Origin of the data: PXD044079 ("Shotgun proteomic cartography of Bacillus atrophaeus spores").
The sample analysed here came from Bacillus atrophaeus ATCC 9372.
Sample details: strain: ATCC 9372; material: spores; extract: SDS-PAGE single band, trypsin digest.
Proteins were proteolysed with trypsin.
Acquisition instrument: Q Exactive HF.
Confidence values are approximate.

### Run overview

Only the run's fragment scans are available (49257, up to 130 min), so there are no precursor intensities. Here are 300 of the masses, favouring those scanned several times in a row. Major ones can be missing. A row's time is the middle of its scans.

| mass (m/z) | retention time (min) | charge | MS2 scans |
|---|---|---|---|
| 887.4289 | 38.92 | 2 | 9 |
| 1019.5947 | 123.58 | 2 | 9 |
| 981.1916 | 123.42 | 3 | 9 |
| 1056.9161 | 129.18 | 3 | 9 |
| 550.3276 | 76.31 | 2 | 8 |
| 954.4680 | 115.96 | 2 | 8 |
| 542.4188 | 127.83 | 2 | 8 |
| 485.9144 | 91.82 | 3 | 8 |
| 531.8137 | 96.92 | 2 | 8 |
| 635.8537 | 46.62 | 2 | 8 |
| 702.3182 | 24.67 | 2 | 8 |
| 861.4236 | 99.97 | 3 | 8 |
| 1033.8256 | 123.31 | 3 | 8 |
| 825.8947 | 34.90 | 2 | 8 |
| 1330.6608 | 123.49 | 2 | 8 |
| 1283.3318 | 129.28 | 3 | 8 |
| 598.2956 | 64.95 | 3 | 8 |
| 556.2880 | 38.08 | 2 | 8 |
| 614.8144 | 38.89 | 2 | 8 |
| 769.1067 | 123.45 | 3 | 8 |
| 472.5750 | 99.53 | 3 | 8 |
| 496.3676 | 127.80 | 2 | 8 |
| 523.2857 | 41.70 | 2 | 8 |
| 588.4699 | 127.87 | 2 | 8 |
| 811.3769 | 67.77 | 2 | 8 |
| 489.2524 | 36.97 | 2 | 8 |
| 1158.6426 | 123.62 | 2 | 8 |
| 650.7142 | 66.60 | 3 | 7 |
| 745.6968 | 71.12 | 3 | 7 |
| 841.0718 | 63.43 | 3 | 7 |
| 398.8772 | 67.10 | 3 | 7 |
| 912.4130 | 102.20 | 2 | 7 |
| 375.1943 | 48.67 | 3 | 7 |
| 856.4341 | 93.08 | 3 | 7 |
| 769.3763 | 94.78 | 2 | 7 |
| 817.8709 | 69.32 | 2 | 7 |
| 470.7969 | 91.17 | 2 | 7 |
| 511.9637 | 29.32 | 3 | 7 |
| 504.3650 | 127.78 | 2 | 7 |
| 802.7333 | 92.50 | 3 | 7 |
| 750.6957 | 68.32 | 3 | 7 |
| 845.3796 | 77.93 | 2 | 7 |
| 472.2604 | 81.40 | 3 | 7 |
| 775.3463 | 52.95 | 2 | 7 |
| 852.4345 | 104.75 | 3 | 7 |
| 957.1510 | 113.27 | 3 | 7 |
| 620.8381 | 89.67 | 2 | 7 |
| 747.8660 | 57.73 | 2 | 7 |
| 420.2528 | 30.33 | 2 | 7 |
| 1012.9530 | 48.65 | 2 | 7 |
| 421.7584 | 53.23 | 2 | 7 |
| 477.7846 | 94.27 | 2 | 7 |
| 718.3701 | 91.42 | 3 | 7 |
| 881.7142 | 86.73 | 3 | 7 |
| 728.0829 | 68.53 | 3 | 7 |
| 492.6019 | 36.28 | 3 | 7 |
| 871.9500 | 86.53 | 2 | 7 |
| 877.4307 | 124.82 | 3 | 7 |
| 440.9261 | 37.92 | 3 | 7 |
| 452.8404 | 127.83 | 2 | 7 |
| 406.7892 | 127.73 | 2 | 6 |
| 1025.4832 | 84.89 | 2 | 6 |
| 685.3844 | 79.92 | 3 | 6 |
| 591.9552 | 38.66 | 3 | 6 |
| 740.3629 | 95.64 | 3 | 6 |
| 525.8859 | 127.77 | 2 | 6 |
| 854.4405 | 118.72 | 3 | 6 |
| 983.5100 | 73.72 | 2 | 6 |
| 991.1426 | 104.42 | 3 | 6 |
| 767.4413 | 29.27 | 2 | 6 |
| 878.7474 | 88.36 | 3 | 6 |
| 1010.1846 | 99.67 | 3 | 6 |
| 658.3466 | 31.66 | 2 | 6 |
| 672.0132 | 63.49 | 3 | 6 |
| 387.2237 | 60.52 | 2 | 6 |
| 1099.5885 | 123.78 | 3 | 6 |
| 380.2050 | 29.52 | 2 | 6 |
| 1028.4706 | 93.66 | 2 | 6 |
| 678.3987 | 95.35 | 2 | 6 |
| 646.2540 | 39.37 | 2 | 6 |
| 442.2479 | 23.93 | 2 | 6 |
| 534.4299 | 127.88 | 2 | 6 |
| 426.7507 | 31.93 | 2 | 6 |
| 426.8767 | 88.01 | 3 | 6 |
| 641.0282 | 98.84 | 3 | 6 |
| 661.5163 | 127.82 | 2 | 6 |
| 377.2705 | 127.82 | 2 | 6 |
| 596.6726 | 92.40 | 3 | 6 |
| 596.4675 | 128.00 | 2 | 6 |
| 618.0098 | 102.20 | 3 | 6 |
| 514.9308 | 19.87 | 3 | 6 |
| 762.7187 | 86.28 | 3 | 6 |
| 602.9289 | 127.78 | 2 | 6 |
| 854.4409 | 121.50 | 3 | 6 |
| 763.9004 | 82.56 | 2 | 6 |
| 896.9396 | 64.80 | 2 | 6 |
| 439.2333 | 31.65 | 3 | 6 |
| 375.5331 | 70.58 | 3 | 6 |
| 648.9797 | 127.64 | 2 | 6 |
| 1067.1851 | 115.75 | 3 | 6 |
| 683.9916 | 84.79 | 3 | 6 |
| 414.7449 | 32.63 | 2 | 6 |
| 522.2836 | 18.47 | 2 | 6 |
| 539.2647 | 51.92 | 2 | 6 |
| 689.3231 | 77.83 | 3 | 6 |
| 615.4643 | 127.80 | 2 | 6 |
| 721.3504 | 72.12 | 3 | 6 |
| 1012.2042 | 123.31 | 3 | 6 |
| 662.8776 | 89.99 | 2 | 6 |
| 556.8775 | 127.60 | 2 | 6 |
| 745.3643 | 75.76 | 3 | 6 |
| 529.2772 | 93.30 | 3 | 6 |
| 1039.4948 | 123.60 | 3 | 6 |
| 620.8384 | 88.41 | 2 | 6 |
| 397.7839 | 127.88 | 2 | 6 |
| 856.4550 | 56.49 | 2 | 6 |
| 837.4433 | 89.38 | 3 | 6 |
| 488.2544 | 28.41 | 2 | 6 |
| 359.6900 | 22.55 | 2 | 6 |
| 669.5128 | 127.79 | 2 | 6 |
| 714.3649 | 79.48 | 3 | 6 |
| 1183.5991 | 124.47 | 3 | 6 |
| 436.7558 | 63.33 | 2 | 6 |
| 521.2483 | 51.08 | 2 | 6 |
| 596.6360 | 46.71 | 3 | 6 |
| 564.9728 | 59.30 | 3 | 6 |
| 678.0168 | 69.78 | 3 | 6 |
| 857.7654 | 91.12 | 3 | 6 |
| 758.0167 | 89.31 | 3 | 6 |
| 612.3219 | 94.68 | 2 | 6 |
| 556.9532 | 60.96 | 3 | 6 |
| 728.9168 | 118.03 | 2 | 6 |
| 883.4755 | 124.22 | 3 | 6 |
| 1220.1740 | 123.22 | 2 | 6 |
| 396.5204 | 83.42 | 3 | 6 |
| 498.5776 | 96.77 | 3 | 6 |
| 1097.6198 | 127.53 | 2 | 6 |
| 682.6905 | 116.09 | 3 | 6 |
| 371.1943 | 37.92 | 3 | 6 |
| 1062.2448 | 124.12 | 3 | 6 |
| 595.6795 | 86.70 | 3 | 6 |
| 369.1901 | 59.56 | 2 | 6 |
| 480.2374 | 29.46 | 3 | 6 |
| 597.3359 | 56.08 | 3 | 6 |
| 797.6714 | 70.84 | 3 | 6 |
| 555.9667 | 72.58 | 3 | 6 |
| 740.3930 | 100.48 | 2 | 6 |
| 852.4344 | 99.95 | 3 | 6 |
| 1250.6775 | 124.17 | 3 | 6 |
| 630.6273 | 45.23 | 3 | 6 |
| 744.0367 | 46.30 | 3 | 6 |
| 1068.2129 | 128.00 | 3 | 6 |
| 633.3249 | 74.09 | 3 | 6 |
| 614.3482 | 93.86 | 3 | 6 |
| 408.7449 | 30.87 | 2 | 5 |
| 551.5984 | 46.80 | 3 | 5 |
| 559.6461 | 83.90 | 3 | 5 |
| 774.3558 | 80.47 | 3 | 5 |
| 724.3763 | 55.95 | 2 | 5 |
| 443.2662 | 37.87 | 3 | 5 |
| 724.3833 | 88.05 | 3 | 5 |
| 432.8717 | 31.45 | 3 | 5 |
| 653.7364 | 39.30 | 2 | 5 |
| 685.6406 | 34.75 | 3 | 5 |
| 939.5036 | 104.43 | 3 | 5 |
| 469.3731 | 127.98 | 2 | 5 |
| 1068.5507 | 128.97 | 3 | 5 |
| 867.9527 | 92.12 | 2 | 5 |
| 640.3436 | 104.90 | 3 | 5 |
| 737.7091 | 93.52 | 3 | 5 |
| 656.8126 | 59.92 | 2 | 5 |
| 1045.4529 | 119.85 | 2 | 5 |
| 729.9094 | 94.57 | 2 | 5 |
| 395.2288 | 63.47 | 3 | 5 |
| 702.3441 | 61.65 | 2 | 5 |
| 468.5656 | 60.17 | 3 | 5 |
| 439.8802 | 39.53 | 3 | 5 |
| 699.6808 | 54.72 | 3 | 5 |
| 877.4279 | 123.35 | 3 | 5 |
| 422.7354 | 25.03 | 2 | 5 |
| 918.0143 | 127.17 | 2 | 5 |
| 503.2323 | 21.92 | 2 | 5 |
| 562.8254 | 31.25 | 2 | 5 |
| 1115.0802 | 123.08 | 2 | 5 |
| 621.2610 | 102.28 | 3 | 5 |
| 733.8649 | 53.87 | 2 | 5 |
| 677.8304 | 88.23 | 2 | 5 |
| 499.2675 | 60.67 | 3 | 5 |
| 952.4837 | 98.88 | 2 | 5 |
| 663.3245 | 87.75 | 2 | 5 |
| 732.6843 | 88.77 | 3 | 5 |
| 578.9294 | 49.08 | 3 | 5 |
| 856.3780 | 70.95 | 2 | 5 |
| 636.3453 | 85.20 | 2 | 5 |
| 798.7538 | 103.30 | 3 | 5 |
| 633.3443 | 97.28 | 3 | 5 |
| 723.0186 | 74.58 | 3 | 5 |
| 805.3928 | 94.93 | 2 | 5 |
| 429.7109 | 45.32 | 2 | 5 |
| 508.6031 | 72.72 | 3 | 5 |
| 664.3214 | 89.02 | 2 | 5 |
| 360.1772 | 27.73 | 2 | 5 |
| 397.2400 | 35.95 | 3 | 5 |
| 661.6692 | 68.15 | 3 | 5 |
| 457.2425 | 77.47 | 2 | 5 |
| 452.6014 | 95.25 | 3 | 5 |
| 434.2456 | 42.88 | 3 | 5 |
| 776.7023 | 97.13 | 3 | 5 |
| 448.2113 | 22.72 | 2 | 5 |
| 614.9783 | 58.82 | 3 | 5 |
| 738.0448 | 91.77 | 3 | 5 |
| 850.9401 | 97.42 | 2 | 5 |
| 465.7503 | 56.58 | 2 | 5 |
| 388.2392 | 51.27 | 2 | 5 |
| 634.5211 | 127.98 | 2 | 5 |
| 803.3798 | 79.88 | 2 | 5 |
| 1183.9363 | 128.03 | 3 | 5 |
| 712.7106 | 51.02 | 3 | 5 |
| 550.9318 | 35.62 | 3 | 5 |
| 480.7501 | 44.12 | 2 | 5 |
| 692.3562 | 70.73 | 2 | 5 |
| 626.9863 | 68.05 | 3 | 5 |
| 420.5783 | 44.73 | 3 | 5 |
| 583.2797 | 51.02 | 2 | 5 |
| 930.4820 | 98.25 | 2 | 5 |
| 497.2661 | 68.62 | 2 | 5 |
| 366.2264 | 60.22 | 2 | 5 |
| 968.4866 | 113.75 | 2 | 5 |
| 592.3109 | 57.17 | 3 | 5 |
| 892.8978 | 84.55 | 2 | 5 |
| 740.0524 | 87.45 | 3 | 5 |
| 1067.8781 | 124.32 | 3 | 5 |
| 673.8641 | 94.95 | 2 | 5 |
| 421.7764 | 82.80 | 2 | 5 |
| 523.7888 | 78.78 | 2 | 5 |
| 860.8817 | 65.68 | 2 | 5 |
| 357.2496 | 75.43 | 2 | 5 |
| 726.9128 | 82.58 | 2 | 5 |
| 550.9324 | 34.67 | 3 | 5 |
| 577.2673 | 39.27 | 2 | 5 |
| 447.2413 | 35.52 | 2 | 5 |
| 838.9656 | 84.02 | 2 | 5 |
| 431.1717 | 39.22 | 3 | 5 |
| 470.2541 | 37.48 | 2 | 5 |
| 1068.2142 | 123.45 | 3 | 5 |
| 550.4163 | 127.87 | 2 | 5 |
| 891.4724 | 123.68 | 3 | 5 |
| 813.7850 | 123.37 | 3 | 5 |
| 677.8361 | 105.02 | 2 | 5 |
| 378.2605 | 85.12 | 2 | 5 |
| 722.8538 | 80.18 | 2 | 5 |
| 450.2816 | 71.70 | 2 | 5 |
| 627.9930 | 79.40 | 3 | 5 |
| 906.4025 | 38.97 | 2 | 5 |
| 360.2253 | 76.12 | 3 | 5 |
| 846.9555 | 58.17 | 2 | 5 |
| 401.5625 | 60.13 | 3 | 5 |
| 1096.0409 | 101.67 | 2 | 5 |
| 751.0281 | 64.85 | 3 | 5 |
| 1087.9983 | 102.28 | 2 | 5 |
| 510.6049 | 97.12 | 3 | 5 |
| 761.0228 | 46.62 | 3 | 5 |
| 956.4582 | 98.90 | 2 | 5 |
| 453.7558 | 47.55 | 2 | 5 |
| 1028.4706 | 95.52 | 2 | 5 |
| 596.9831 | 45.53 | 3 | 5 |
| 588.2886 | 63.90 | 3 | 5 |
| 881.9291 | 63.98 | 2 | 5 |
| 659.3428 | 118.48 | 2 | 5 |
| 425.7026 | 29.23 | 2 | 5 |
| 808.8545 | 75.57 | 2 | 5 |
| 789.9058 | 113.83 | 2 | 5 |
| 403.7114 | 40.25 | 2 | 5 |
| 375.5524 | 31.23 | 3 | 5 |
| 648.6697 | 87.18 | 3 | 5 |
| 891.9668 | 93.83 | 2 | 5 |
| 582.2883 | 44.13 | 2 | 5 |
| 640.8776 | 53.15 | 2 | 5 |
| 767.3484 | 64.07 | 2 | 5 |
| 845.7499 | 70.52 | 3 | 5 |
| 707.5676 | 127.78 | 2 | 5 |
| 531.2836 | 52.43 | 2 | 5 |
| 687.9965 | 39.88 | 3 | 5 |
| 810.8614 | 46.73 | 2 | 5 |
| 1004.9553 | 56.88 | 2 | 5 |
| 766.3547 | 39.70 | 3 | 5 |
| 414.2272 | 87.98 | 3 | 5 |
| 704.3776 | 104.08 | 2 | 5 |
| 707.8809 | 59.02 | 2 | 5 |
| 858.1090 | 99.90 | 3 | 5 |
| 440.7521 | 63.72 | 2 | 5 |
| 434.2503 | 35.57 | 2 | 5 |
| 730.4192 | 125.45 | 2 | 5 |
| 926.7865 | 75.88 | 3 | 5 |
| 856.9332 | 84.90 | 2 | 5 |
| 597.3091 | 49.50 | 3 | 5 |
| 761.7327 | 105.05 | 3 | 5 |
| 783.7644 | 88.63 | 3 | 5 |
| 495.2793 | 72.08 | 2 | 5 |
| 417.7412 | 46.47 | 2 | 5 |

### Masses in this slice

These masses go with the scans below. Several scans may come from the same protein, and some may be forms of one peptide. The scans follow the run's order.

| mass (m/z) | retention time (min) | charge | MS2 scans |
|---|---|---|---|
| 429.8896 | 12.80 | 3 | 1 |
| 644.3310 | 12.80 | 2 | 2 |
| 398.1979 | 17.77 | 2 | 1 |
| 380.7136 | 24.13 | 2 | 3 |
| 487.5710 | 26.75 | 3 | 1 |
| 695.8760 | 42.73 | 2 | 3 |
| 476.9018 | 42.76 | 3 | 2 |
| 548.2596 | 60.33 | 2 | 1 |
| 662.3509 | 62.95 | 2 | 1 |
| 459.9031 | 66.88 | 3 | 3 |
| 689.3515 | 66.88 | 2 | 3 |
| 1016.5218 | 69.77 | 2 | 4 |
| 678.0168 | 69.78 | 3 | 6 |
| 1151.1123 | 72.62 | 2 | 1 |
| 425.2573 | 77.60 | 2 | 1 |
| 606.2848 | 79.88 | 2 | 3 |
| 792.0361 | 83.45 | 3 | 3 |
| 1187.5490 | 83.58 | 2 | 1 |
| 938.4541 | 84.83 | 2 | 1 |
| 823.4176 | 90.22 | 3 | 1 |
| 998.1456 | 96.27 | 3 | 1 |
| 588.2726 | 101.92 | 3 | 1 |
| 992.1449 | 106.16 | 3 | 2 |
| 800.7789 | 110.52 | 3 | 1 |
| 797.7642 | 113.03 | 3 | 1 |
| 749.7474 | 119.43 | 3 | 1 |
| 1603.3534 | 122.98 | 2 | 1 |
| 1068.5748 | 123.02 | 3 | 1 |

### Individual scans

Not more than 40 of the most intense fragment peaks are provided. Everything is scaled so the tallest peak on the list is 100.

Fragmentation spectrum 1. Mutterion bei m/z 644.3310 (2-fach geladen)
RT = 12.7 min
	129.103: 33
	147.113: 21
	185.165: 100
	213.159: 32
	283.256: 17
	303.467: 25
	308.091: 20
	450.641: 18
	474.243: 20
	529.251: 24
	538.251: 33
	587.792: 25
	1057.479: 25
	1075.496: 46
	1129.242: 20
Sequence: IVEQDGKDAANK, probable
Fragment matches: y1 at 147.11; y10 at 1075.50; y10^2 at 538.25; y11^2 at 587.79; b2 at 213.16; y1-H2O at 129.10; y10-H2O at 1057.48; y10-H2O^2 at 529.25; a2 at 185.17

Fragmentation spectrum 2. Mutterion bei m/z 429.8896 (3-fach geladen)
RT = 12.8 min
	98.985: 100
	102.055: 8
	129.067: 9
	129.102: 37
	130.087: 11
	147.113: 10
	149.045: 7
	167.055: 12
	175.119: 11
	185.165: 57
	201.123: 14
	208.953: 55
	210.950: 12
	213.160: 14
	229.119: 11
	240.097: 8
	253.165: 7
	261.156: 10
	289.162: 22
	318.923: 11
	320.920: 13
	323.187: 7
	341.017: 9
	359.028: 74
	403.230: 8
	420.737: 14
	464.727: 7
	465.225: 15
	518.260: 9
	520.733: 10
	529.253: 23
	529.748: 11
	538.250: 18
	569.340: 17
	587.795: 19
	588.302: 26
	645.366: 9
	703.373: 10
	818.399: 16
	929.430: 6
The same neutral mass as scan 1, in a different charge state and at about the same time. Recurring here: that scan's b2, y1, y10^2 and y11^2.
Sequence: IVEQDGKDAANK, confident
Fragment matches: y1 at 147.11; y2 at 261.16; y4 at 403.23; y5 at 518.26; y7 at 703.37; y8 at 818.40; y10^2 at 538.25; y11^2 at 587.80; b2 at 213.16; y1-H2O at 129.10; y1-NH3 at 130.09; y9-NH3 at 929.43; y9-H2O^2 at 464.73; y9-NH3^2 at 465.23; y10-H2O^2 at 529.25; a2 at 185.17; Imm-E at 102.06; y11^2+i at 588.30

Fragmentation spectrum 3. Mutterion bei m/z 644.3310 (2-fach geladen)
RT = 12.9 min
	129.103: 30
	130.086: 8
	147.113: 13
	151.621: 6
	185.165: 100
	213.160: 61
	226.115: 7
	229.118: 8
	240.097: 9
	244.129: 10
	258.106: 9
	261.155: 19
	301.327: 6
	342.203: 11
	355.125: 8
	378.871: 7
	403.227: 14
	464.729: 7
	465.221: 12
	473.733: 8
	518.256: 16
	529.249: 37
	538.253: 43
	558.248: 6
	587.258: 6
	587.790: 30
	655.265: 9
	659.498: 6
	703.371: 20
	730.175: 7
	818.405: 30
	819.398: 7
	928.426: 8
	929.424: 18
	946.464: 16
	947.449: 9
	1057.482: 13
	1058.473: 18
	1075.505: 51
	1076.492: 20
The same precursor as scan 1 and at about the same time. The peaks in common include that scan's b2, y1, y10, y10^2 and y11^2.
Sequence: IVEQDGKDAANK, confident
Fragment matches: y1 at 147.11; y2 at 261.16; y4 at 403.23; y5 at 518.26; y7 at 703.37; y8 at 818.41; y9 at 946.46; y9^2 at 473.73; y10 at 1075.51; y10^2 at 538.25; y11^2 at 587.79; b2 at 213.16; b3 at 342.20; y1-H2O at 129.10; y1-NH3 at 130.09; y2-NH3 at 244.13; y9-NH3 at 929.42; y9-H2O^2 at 464.73; y9-NH3^2 at 465.22; y10-H2O at 1057.48; y10-NH3 at 1058.47; y10-H2O^2 at 529.25; a2 at 185.17; VE internal at 229.12; EQ-H2O internal at 240.10; EQ internal at 258.11

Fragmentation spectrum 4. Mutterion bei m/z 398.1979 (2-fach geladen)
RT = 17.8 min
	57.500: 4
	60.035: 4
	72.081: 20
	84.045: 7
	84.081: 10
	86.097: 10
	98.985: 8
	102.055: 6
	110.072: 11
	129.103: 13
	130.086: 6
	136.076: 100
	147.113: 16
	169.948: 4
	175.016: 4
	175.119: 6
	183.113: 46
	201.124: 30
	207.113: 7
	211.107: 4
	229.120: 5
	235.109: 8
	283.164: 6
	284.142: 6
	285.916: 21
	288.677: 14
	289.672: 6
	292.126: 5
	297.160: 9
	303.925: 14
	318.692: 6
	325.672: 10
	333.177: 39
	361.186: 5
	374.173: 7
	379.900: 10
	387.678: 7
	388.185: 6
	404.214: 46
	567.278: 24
Sequence: EVYAGEK, confident
Fragment matches: y1 at 147.11; y3 at 333.18; y4 at 404.21; y5 at 567.28; y5^2 at 284.14; b2 at 229.12; y1-H2O at 129.10; y1-NH3 at 130.09; b2-H2O at 211.11; b3-H2O at 374.17; a1 at 102.06; a2 at 201.12; YA-CO internal at 207.11; YA internal at 235.11; Imm-V at 72.08; Imm-E-H2O at 84.05; Imm-K-NH3 at 84.08; Imm-Y at 136.08

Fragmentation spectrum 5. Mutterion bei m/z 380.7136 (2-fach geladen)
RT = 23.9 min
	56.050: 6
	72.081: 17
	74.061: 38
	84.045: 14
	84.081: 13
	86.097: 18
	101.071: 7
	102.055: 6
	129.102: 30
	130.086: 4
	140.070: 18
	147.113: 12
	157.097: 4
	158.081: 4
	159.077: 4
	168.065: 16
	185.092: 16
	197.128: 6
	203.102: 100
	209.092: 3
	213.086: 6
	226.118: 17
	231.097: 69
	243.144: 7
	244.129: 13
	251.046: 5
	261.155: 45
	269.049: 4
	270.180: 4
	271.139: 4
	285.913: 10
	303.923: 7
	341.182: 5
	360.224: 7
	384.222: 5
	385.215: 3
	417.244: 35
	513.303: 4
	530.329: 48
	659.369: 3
Sequence: TELGVNK, confident
Fragment matches: y1 at 147.11; y2 at 261.16; y3 at 360.22; y4 at 417.24; y5 at 530.33; y6 at 659.37; b2 at 231.10; y1-H2O at 129.10; y1-NH3 at 130.09; y2-H2O at 243.14; y2-NH3 at 244.13; y5-NH3 at 513.30; b2-H2O at 213.09; a1 at 74.06; a2 at 203.10; GV internal at 157.10; LGV internal at 270.18; GVN internal at 271.14; LGVN internal at 384.22; Imm-V at 72.08; Imm-E-H2O at 84.05; Imm-K-NH3 at 84.08; Imm-L/I at 86.10; Imm-E at 102.06

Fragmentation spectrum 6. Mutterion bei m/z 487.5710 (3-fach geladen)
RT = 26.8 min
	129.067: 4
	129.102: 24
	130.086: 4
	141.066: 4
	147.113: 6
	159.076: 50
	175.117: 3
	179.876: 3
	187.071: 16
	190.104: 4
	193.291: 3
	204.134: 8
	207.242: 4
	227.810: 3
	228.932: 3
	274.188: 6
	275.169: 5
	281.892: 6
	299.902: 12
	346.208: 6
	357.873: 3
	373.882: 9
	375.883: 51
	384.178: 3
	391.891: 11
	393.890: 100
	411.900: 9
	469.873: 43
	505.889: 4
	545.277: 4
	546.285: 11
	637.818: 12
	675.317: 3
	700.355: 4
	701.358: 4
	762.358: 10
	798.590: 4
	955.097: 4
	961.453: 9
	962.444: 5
Sequence: DAANKAQSEAEAAGK, confident
Fragment matches: y1 at 147.11; y2 at 204.13; y3 at 275.17; y4 at 346.21; y6 at 546.29; y7 at 675.32; y8 at 762.36; y10 at 961.45; y11^2 at 545.28; y13^2 at 637.82; b2 at 187.07; y1-H2O at 129.10; y1-NH3 at 130.09; a2 at 159.08

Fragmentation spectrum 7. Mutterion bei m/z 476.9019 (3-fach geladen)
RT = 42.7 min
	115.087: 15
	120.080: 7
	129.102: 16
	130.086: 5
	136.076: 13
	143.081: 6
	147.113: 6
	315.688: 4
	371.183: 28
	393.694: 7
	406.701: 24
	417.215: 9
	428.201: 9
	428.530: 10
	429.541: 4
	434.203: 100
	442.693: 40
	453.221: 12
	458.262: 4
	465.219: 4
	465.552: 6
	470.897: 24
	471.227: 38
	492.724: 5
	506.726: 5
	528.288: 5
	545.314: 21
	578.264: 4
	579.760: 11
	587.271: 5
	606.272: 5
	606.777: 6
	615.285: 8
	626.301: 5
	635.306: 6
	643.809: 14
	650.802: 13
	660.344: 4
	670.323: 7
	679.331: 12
Sequence: AAIQYAIDQNRK + a calcium ion in place of two protons (+37.947 Da) (site open), possible
Fragment matches: y1 at 147.11; y4 at 545.31; y9^2 at 587.27; y10^2 at 643.81; y10^3 at 429.54; y11^2 at 679.33; y11^3 at 453.22; b2 at 143.08; y1-H2O at 129.10; y1-NH3 at 130.09; y4-NH3 at 528.29; y9-H2O^2 at 578.26; y10-NH3^2 at 635.31; y11-H2O^2 at 670.32; a2 at 115.09; parent-H2O^3 at 470.90; parent-NH3^3 at 471.23; Imm-Y at 136.08

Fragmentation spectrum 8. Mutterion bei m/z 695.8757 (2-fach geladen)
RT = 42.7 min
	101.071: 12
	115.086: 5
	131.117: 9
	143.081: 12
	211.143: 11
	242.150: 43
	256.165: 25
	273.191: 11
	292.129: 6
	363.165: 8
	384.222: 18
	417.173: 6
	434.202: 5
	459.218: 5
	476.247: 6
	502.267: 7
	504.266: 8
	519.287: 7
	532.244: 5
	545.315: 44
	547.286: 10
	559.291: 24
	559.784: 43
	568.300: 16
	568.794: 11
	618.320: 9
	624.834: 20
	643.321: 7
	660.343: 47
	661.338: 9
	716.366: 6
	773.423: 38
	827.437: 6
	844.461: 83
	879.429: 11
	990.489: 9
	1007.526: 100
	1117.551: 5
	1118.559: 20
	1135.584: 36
Sequence: AAIQYAIDQNRK, confident
Fragment matches: y4 at 545.32; y5 at 660.34; y6 at 773.42; y7 at 844.46; y8 at 1007.53; y8^2 at 504.27; y9 at 1135.58; y9^2 at 568.30; y10^2 at 624.83; b2 at 143.08; b3 at 256.17; b4 at 384.22; b5 at 547.29; b6 at 618.32; y5-NH3 at 643.32; y7-NH3 at 827.44; y8-NH3 at 990.49; y9-NH3 at 1118.56; y9-H2O^2 at 559.29; y9-NH3^2 at 559.78; a2 at 115.09; IQ internal at 242.15; QY internal at 292.13; QYA internal at 363.17; AIQY internal at 476.25; Imm-Q at 101.07

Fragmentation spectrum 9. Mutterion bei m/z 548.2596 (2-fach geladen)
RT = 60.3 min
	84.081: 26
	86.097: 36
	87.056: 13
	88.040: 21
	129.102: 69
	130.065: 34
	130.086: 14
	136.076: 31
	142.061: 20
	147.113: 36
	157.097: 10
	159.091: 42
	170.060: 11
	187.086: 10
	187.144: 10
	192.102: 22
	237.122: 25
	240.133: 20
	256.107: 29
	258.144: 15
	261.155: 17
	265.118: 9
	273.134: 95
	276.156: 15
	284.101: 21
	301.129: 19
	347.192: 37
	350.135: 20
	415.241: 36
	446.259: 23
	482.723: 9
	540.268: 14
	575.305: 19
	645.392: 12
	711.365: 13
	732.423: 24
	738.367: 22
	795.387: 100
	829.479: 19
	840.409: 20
Sequence: NWGYEVAEK, confident
Fragment matches: y1 at 147.11; y2 at 276.16; y3 at 347.19; y4 at 446.26; y5 at 575.31; y6 at 738.37; y7 at 795.39; b2 at 301.13; y1-H2O at 129.10; y1-NH3 at 130.09; y2-H2O at 258.14; y8-NH3^2 at 482.72; b2-NH3 at 284.10; a1 at 87.06; a2 at 273.13; GYE internal at 350.14; Imm-K-NH3 at 84.08; Imm-Y at 136.08; Imm-W at 159.09

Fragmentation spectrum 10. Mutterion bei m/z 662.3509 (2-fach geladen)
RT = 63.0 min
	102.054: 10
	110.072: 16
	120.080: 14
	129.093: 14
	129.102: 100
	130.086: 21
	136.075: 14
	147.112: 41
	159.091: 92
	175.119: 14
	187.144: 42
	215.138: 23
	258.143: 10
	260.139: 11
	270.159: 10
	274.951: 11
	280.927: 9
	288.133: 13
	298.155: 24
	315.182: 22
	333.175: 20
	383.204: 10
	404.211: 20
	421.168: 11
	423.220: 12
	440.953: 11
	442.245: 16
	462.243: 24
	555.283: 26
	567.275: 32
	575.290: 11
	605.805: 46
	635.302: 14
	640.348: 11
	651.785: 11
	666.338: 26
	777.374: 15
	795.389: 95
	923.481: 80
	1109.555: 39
Against scan 4, this peptide measures about 528.31 Da heavier. The peaks in common include that scan's y1, y3, y4 and y5.
Sequence: ITWKEVYAGEK, confident
Fragment matches: y1 at 147.11; y3 at 333.18; y4 at 404.21; y5 at 567.28; y6 at 666.34; y7 at 795.39; y8 at 923.48; y8^2 at 462.24; y9 at 1109.56; y9^2 at 555.28; y10^2 at 605.81; b2 at 215.14; y1-H2O at 129.10; y1-NH3 at 130.09; y2-H2O at 258.14; y7-H2O at 777.37; b3-H2O at 383.20; b5-H2O at 640.35; a2 at 187.14; TW-CO internal at 260.14; TW internal at 288.13; WK internal at 315.18; YAGE internal at 421.17; Imm-E at 102.05; Imm-Y at 136.08; Imm-W at 159.09

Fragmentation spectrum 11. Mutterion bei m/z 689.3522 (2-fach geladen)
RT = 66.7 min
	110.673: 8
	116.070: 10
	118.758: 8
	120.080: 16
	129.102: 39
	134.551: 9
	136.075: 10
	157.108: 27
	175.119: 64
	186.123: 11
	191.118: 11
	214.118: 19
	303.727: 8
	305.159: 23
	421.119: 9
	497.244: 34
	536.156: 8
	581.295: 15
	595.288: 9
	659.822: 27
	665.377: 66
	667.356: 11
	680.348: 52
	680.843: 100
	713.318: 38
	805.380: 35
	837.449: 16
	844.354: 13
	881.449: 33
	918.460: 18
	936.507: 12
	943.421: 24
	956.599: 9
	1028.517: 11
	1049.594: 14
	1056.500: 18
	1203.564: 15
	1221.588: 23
Sequence: RPQDTDMVIFR, confident
Fragment matches: y1 at 175.12; y5 at 665.38; y7 at 881.45; y10 at 1221.59; b4 at 497.24; b6 at 713.32; b7 at 844.35; b8 at 943.42; b9 at 1056.50; b10 at 1203.56; y1-H2O at 157.11; y2-NH3 at 305.16; a9 at 1028.52; parent-H2O^2 at 680.35; parent-NH3^2 at 680.84; Imm-F at 120.08

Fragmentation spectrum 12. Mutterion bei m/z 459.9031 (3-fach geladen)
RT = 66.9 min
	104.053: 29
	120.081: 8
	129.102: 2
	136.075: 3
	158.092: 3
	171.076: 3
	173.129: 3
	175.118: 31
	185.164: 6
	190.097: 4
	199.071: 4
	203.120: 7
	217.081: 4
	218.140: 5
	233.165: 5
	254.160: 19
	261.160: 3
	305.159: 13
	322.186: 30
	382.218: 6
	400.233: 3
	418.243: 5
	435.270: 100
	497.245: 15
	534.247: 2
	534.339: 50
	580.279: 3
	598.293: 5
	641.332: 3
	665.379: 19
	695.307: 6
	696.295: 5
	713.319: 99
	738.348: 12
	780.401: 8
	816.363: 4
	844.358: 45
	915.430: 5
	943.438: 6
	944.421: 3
The same neutral mass as scan 11, in a different charge state and at about the same time. The peaks in common include scan 11's b4, b6, b7, y1 and y5.
Sequence: RPQDTDMVIFR, confident
Fragment matches: y1 at 175.12; y2 at 322.19; y3 at 435.27; y3^2 at 218.14; y4 at 534.34; y5 at 665.38; y6 at 780.40; b2 at 254.16; b3 at 382.22; b4 at 497.25; b5 at 598.29; b6 at 713.32; b7 at 844.36; y1-NH3 at 158.09; y2-NH3 at 305.16; y3-NH3 at 418.24; b5-H2O at 580.28; b6-H2O at 695.31; b6-NH3 at 696.30; a7 at 816.36; DT-H2O internal at 199.07; DT internal at 217.08; IF-CO internal at 233.17; IF internal at 261.16; Imm-M at 104.05; Imm-F at 120.08

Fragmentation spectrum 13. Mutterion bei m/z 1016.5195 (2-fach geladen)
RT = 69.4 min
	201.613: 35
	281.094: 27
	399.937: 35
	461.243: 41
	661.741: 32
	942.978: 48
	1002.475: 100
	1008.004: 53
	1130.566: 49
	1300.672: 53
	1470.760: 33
Sequence: FPETSGIGIKPVSEEGTQR, probable
Fragment matches: y4 at 461.24; y9 at 1002.48; y10 at 1130.57; y12 at 1300.67; y18^2 at 942.98; parent-NH3^2 at 1008.00

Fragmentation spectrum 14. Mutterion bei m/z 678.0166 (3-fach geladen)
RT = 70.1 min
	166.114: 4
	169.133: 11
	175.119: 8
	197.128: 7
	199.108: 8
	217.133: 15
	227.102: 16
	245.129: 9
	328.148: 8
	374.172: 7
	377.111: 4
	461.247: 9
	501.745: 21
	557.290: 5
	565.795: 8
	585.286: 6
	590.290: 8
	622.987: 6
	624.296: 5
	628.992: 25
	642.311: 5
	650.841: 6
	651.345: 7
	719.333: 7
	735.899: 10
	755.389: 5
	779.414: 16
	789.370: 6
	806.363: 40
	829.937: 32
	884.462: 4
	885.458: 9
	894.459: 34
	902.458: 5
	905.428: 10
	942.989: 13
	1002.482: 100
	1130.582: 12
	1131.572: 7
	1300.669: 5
Same neutral mass as scan 13, at another charge. Shared peaks include scan 13's y4, y9, y10, y12 and y18^2.
Sequence: FPETSGIGIKPVSEEGTQR, confident
Fragment matches: y1 at 175.12; y4 at 461.25; y5 at 590.29; y6 at 719.33; y7 at 806.36; y8 at 905.43; y9 at 1002.48; y9^2 at 501.75; y10 at 1130.58; y10^2 at 565.80; y12 at 1300.67; y12^2 at 650.84; y14^2 at 735.90; y15^2 at 779.41; y16^2 at 829.94; y17^2 at 894.46; y18^2 at 942.99; y18^3 at 628.99; b2 at 245.13; b3 at 374.17; b8 at 789.37; b9 at 902.46; y17-H2O^2 at 885.46; b9-H2O at 884.46; a2 at 217.13; PV-CO internal at 169.13; PV internal at 197.13; PE-CO internal at 199.11; PE internal at 227.10; PET internal at 328.15; PETSGI internal at 585.29; y12^2+i at 651.35

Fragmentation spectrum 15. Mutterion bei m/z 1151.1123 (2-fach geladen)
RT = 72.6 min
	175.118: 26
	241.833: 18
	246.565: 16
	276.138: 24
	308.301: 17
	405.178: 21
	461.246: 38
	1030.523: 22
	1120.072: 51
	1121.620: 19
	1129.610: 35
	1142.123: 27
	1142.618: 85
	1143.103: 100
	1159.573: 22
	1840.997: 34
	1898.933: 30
Sequence: IRFPETSGIGIKPVSEEGTQR, possible
Fragment matches: y1 at 175.12; y4 at 461.25; b17 at 1841.00; parent-H2O^2 at 1142.12; parent-NH3^2 at 1142.62

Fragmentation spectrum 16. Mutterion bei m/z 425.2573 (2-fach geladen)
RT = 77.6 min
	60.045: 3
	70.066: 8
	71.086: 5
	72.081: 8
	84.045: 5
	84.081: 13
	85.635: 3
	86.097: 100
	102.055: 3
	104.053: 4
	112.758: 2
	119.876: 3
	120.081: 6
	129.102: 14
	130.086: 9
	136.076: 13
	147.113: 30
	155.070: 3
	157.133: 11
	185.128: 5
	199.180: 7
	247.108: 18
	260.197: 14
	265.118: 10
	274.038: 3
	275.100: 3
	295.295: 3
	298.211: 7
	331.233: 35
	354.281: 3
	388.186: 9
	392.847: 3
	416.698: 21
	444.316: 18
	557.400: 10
Sequence: EYLIAIK, confident
Fragment matches: y1 at 147.11; y2 at 260.20; y3 at 331.23; y4 at 444.32; y5 at 557.40; y1-H2O at 129.10; y1-NH3 at 130.09; b2-H2O at 275.10; b3-H2O at 388.19; a1 at 102.06; a2 at 265.12; IA-CO internal at 157.13; IA internal at 185.13; LIA internal at 298.21; Imm-E-H2O at 84.05; Imm-K-NH3 at 84.08; Imm-L/I at 86.10; Imm-Y at 136.08

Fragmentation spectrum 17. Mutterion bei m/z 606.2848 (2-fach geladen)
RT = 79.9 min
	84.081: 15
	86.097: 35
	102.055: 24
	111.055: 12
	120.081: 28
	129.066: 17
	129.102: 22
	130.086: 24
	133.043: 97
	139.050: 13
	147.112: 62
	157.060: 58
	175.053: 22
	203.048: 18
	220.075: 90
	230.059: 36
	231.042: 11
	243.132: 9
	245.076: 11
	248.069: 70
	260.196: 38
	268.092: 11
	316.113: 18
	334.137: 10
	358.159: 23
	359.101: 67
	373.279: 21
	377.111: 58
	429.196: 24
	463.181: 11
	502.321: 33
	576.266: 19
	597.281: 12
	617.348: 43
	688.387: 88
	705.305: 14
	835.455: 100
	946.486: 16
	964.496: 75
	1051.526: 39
Sequence: C[Carbamidomethyl]SEFADELIK, confident
Fragment matches: y1 at 147.11; y2 at 260.20; y3 at 373.28; y4 at 502.32; y5 at 617.35; y6 at 688.39; y7 at 835.46; y8 at 964.50; y9 at 1051.53; b2 at 248.07; b3 at 377.11; y1-H2O at 129.10; y1-NH3 at 130.09; y8-H2O at 946.49; b2-H2O at 230.06; b3-H2O at 359.10; a1 at 133.04; a2 at 220.08; parent-H2O^2 at 597.28; EL internal at 243.13; DE internal at 245.08; ADE internal at 316.11; FAD internal at 334.14; DEL internal at 358.16; ADEL internal at 429.20; EFAD internal at 463.18; Imm-K-NH3 at 84.08; Imm-L/I at 86.10; Imm-E at 102.06; Imm-F at 120.08

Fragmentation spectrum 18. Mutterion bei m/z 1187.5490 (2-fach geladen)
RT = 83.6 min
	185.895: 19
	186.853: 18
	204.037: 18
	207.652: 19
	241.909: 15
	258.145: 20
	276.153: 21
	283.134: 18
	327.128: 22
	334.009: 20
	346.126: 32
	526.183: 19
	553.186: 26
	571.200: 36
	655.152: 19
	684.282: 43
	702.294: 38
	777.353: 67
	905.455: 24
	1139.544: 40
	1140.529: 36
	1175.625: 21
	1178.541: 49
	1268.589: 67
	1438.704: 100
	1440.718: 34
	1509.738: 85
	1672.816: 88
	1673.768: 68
Sequence: ENTEDIYAGIEYAKGSEEVEK, probable
Fragment matches: y2 at 276.15; y7 at 777.35; y8 at 905.46; y10 at 1139.54; y11 at 1268.59; y13 at 1438.70; y14 at 1509.74; y15 at 1672.82; b6 at 702.29; y2-H2O at 258.15; b3-H2O at 327.13; b5-H2O at 571.20; b6-H2O at 684.28; parent-H2O^2 at 1178.54; TED internal at 346.13

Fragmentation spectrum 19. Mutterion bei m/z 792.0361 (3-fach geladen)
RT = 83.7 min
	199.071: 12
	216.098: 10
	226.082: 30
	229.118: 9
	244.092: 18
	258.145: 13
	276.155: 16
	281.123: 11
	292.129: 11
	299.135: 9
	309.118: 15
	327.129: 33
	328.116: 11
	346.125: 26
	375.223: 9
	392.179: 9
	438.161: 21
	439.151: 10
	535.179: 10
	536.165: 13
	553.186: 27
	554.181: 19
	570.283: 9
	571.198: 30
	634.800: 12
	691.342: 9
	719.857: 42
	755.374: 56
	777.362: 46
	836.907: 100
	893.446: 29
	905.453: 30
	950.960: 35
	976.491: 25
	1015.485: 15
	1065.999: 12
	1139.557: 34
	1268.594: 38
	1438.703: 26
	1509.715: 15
The same neutral mass as scan 18, at another charge and at about the same time. The peaks in common include that scan's y2, y7, y8, y10, y11 and y13.
Sequence: ENTEDIYAGIEYAKGSEEVEK, confident
Fragment matches: y2 at 276.16; y3 at 375.22; y7 at 777.36; y8 at 905.45; y9 at 976.49; y10 at 1139.56; y10^2 at 570.28; y11 at 1268.59; y11^2 at 634.80; y12^2 at 691.34; y13 at 1438.70; y13^2 at 719.86; y14^2 at 755.37; y15^2 at 836.91; y16^2 at 893.45; y17^2 at 950.96; y18^2 at 1015.49; y19^2 at 1066.00; b2 at 244.09; y2-H2O at 258.15; b2-H2O at 226.08; b3-H2O at 327.13; b3-NH3 at 328.12; b5-H2O at 571.20; a2 at 216.10; DI internal at 229.12; YAG internal at 292.13; TED internal at 346.13; DIY internal at 392.18

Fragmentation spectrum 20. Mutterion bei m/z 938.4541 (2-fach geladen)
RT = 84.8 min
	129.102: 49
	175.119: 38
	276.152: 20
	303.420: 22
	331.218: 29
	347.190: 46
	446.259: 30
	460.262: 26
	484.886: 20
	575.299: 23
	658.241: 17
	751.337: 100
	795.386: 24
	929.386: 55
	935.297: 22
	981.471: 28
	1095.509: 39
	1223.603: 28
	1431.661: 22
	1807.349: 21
Compared with scan 9, the neutral mass is about 780.39 Da heavier. Recurring here: scan 9's y2, y3, y4, y5 and y7.
Sequence: FTEGAFKNWGYEVAEK, confident
Fragment matches: y2 at 276.15; y3 at 347.19; y4 at 446.26; y5 at 575.30; y7 at 795.39; y8 at 981.47; y9 at 1095.51; y10 at 1223.60; y1-H2O at 129.10

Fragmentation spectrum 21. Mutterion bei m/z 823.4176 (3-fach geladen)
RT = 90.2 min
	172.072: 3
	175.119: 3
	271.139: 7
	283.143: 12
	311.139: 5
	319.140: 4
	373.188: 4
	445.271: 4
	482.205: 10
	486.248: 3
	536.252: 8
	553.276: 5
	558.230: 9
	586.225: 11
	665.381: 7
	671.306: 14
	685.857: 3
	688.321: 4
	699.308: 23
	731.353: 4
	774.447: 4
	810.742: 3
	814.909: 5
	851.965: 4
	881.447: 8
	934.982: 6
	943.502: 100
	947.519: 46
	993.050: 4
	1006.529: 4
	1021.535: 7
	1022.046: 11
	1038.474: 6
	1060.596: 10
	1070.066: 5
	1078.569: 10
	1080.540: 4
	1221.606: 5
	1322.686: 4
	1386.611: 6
Sequence: YFNGVPSPVKRPQDTDMVIFR as its M+2 isotope, likely; YFN[Deamidated]GVPSPVKRPQDTDMVIFR as its M+1 isotope, unlikely
Deamidation and a 13C precursor both add about 1 Da.
Fragment matches, taking the likeliest candidate: y1 at 175.12; y5 at 665.38; y7 at 881.45; y10 at 1221.61; y16^2 at 943.50; y17^2 at 993.05; y18^2 at 1021.54; y19^2 at 1078.57; b2 at 311.14; b4 at 482.21; y16-NH3^2 at 934.98; y19-NH3^2 at 1070.07; a2 at 283.14; NG internal at 172.07; NGV internal at 271.14; FNG internal at 319.14

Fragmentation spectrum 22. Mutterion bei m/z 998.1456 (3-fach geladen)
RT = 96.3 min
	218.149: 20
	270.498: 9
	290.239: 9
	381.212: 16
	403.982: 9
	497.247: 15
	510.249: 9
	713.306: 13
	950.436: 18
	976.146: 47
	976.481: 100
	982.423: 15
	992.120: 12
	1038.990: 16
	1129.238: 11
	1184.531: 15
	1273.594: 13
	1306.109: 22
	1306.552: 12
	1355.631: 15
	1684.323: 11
Sequence: RPQDTDM[Oxidation]VIFRENTEDIYAGIEYAK as its M+2 isotope, probable
Fragment matches: y2 at 218.15; y3 at 381.21; y4 at 510.25; b4 at 497.25; b17^2 at 1038.99; b20^2 at 1184.53; y12-NH3 at 1355.63; parent-CH4SO^3 at 976.15; parent-CH4SO^3+i at 976.48

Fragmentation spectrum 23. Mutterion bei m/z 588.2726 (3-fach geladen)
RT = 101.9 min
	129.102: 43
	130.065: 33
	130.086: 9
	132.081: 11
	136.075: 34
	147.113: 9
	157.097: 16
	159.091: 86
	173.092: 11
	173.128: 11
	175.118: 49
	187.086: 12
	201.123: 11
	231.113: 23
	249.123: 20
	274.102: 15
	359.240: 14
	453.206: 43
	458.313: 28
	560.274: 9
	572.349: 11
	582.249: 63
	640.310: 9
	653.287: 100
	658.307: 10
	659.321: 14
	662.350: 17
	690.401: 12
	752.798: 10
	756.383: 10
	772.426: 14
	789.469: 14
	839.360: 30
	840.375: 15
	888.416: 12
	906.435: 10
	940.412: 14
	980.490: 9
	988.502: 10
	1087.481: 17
Sequence: EFGDKVFTWAEYDR, confident
Fragment matches: y1 at 175.12; y3 at 453.21; y4 at 582.25; y5 at 653.29; y6 at 839.36; y7 at 940.41; y8 at 1087.48; b8-H2O at 906.44; a2 at 249.12; Imm-Y at 136.08; Imm-W at 159.09

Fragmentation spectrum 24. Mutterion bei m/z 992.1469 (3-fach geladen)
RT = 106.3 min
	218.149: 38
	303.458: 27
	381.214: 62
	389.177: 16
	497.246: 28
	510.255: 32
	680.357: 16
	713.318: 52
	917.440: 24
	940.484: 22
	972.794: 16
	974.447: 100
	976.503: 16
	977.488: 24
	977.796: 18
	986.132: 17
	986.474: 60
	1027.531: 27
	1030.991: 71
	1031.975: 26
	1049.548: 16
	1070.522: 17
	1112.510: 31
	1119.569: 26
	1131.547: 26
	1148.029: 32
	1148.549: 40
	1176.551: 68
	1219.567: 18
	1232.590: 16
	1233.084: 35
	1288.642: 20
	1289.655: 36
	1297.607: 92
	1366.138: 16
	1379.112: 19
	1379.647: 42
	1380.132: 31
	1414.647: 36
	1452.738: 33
Sequence: RPQDTDMVIFRENTEDIYAGIEYAK, probable
Fragment matches: y2 at 218.15; y3 at 381.21; y4 at 510.26; y6 at 680.36; y9 at 1027.53; y19^2 at 1131.55; b4 at 497.25; b6 at 713.32; b16^2 at 974.45; b17^2 at 1030.99; b18^2 at 1112.51; b19^2 at 1148.03; b20^2 at 1176.55; b21^2 at 1233.08; b22^2 at 1297.61; b24^2 at 1414.65; parent-H2O^3 at 986.13; parent-NH3^3 at 986.47

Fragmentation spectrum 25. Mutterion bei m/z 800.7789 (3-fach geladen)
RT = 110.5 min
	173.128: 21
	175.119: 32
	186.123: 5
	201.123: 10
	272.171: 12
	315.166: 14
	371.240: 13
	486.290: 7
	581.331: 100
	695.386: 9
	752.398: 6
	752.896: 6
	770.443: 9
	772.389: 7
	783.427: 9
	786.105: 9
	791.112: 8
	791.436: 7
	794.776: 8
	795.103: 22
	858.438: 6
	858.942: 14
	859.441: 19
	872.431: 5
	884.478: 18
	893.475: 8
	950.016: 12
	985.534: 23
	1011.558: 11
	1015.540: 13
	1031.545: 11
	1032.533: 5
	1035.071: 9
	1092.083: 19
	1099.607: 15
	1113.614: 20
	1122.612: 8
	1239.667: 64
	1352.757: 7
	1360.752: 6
Sequence: SLNVALRQELDLFTC[Carbamidomethyl]LRPVR, probable
Fragment matches: y1 at 175.12; y3 at 371.24; y3^2 at 186.12; y9^2 at 581.33; y11^2 at 695.39; b2 at 201.12; b3 at 315.17; b9 at 1011.56; b11 at 1239.67; b12 at 1352.76; b17^2 at 1015.54; b19^2 at 1113.61; y6-NH3 at 783.43; y7-NH3 at 884.48; y8-NH3 at 1031.55; y14-NH3^2 at 893.48; y15-NH3^2 at 950.02; y16-NH3^2 at 985.53; y17-NH3^2 at 1035.07; y18-NH3^2 at 1092.08; a2 at 173.13; parent-H2O^3 at 794.78; parent-NH3^3 at 795.10

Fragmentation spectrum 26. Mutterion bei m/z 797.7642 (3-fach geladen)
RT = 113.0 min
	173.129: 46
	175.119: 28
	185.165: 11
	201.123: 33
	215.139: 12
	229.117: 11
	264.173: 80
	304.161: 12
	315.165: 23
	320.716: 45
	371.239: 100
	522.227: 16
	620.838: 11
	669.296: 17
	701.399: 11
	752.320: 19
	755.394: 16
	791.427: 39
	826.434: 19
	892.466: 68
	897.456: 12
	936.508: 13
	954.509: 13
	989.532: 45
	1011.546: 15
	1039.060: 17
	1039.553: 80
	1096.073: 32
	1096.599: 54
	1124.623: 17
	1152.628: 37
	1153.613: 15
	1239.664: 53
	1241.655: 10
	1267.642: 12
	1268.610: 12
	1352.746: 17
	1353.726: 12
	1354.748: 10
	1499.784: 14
Relative to scan 25, this peptide measures about 9.04 Da lighter. Shared peaks include scan 25's b2, b3, b9, b11, b12, y1 and y3.
Sequence: SLNVALRQELDLFTC[Trioxidation]LRPVR, probable
Fragment matches: y1 at 175.12; y3 at 371.24; y4^2 at 264.17; y5^2 at 320.72; y6 at 791.43; y7 at 892.47; y9 at 1152.63; y10 at 1267.64; y12^2 at 755.39; y14^2 at 897.46; y16^2 at 989.53; y17^2 at 1039.06; y18^2 at 1096.07; b2 at 201.12; b3 at 315.17; b9 at 1011.55; b11 at 1239.66; b12 at 1352.75; a2 at 173.13; LD internal at 229.12

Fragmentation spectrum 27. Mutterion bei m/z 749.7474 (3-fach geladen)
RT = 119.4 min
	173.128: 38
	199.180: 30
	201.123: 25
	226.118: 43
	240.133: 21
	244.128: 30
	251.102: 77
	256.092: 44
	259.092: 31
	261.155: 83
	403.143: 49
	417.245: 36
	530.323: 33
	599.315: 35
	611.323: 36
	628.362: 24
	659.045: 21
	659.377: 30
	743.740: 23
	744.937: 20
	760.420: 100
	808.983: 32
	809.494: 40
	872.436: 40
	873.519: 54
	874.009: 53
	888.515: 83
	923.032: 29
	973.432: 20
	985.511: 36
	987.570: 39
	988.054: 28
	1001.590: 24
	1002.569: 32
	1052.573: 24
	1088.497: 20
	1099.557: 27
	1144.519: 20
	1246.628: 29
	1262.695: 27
Compared with scan 5, the neutral mass is about 1486.81 Da heavier. Recurring here: that scan's y2, y4, y5 and y6.
Sequence: GSEEVEKLINFLKTELGVNK, confident
Fragment matches: y2 at 261.16; y4 at 417.25; y5 at 530.32; y6 at 659.38; y7 at 760.42; y8 at 888.52; y9 at 1001.59; y11 at 1262.70; y13^2 at 744.94; y14^2 at 808.98; y15^2 at 873.52; y16^2 at 923.03; y17^2 at 987.57; b4 at 403.14; b8 at 872.44; b9 at 985.51; b10 at 1099.56; b11 at 1246.63; y2-NH3 at 244.13; b3-H2O at 256.09; parent-H2O^3 at 743.74; EE internal at 259.09

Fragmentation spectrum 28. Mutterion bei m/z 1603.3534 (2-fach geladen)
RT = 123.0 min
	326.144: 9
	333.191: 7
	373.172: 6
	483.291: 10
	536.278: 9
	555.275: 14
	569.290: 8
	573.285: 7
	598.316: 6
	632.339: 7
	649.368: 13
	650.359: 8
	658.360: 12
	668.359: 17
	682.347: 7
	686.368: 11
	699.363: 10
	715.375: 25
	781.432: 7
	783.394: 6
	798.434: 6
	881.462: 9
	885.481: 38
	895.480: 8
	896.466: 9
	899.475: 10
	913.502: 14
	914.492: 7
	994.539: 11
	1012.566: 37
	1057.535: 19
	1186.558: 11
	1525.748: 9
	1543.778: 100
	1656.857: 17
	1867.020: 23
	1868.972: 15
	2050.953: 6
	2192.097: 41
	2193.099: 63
Sequence: ITVTDGVLNVPN[Deamidated]NPIIPFIEGDGIGPDIWK as its M+1 isotope, possible; ITVTDGVLNVPNN[Deamidated]PIIPFIEGDGIGPDIWK as its M+1 isotope, unlikely; ITVTDGVLNVPNNPIIPFIEGDGIGPDIWK as its M+2 isotope, unlikely
Deamidation and a 13C precursor both add about 1 Da.
Fragment matches, taking the likeliest candidate: y2 at 333.19; y5 at 658.36; y6 at 715.38; y8 at 885.48; y10 at 1057.54; y11 at 1186.56; y14 at 1543.78; y15 at 1656.86; y17 at 1867.02; y20 at 2193.10; b7 at 686.37; b9 at 913.50; b10 at 1012.57; y14-H2O at 1525.75; b6-H2O at 569.29; b7-H2O at 668.36; b8-H2O at 781.43; b9-H2O at 895.48; b9-NH3 at 896.47; b10-H2O at 994.54; VTDG internal at 373.17

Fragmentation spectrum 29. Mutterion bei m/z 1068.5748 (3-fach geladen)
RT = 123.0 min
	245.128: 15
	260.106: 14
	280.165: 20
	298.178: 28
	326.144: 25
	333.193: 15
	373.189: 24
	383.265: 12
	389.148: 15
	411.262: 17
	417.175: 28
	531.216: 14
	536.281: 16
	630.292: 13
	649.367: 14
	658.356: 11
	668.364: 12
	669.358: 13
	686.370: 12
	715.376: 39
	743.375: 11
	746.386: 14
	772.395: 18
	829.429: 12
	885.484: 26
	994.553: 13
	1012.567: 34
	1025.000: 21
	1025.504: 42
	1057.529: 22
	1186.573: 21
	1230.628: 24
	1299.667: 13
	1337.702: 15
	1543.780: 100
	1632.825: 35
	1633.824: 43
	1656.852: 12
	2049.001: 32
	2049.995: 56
Sequence: ITVTDGVLNVPNNPIIPFIEGDGIGPDIWK, probable
Fragment matches: y2 at 333.19; y5 at 658.36; y6 at 715.38; y8 at 885.48; y10 at 1057.53; y11 at 1186.57; y12 at 1299.67; y14 at 1543.78; y14^2 at 772.40; y15 at 1656.85; b7 at 686.37; b10 at 1012.57; b13 at 1337.70; b7-H2O at 668.36; b10-H2O at 994.55; PNN internal at 326.14; PNNPI internal at 536.28; PNNPII internal at 649.37

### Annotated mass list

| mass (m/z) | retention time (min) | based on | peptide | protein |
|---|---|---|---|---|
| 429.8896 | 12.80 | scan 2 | IVEQDGKDAANK | Isocitrate dehydrogenase [NADP] (A0ABM5M049) |
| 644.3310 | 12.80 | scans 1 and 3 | IVEQDGKDAANK | Isocitrate dehydrogenase [NADP] (A0ABM5M049) |
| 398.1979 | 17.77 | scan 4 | EVYAGEK | Isocitrate dehydrogenase [NADP] (A0ABM5M049) |
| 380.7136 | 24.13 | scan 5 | TELGVNK | Isocitrate dehydrogenase [NADP] (A0ABM5M049) |
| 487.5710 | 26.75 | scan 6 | DAANKAQSEAEAAGK | Isocitrate dehydrogenase [NADP] (A0ABM5M049) |
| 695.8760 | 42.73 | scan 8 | AAIQYAIDQNRK | Isocitrate dehydrogenase [NADP] (A0ABM5M049) |
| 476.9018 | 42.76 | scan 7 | AAIQYAIDQNRK plus a calcium ion in place of two protons (+37.947 Da), site not determined (only a guess) | Isocitrate dehydrogenase [NADP] (A0ABM5M049), if the peptide is right |
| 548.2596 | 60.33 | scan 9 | NWGYEVAEK | Isocitrate dehydrogenase [NADP] (A0ABM5M049) |
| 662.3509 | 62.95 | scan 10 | ITWKEVYAGEK | Isocitrate dehydrogenase [NADP] (A0ABM5M049) |
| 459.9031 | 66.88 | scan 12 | RPQDTDMVIFR | Isocitrate dehydrogenase [NADP] (A0ABM5M049) |
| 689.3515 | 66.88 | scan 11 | RPQDTDMVIFR | Isocitrate dehydrogenase [NADP] (A0ABM5M049) |
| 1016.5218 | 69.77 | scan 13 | FPETSGIGIKPVSEEGTQR | Isocitrate dehydrogenase [NADP] (A0ABM5M049) |
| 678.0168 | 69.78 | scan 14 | FPETSGIGIKPVSEEGTQR | Isocitrate dehydrogenase [NADP] (A0ABM5M049) |
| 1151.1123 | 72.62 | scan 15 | IRFPETSGIGIKPVSEEGTQR (uncertain) | Isocitrate dehydrogenase [NADP] (A0ABM5M049), if the peptide is right |
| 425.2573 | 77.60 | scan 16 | EYLIAIK | Isocitrate dehydrogenase [NADP] (A0ABM5M049) |
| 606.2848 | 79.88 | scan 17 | C[Carbamidomethyl]SEFADELIK | Isocitrate dehydrogenase [NADP] (A0ABM5M049) |
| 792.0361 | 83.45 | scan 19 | ENTEDIYAGIEYAKGSEEVEK | Isocitrate dehydrogenase [NADP] (A0ABM5M049) |
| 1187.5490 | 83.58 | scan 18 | ENTEDIYAGIEYAKGSEEVEK | Isocitrate dehydrogenase [NADP] (A0ABM5M049) |
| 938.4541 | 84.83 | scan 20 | FTEGAFKNWGYEVAEK | Isocitrate dehydrogenase [NADP] (A0ABM5M049) |
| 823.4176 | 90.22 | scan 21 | YFNGVPSPVKRPQDTDMVIFR as its M+2 isotope (uncertain) | Isocitrate dehydrogenase [NADP] (A0ABM5M049) |
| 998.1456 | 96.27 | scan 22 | RPQDTDM[Oxidation]VIFRENTEDIYAGIEYAK as its M+2 isotope | Isocitrate dehydrogenase [NADP] (A0ABM5M049) |
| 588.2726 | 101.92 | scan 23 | EFGDKVFTWAEYDR | Isocitrate dehydrogenase [NADP] (A0ABM5M049) |
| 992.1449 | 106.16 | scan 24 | RPQDTDMVIFRENTEDIYAGIEYAK | Isocitrate dehydrogenase [NADP] (A0ABM5M049) |
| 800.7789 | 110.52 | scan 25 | SLNVALRQELDLFTC[Carbamidomethyl]LRPVR | Isocitrate dehydrogenase [NADP] (A0ABM5M049) |
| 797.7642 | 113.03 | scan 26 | SLNVALRQELDLFTC[Trioxidation]LRPVR | Isocitrate dehydrogenase [NADP] (A0ABM5M049) |
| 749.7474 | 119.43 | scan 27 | GSEEVEKLINFLKTELGVNK | Isocitrate dehydrogenase [NADP] (A0ABM5M049) |
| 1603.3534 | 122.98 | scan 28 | ITVTDGVLNVPN[Deamidated]NPIIPFIEGDGIGPDIWK as its M+1 isotope (uncertain) | Isocitrate dehydrogenase [NADP] (A0ABM5M049) |
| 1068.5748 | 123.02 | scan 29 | ITVTDGVLNVPNNPIIPFIEGDGIGPDIWK | Isocitrate dehydrogenase [NADP] (A0ABM5M049) |

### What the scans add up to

- Scans 1, 2, 3, 4, 5, 6, 8, 9, 10, 11, 12, 13, 14, 16, 17, 18, 19, 20, 21, 22, 23, 24, 25, 26, 27, 28 and 29: 19 peptides of Isocitrate dehydrogenase [NADP] (BATR1942_12350, A0ABM5M049). These scans cover residues 7-36, 56-66, 85-91, 104-178, 181-199, 203-214, 227-278 and 411-420 of its 423 residues. Scans 7 and 15 may belong here too.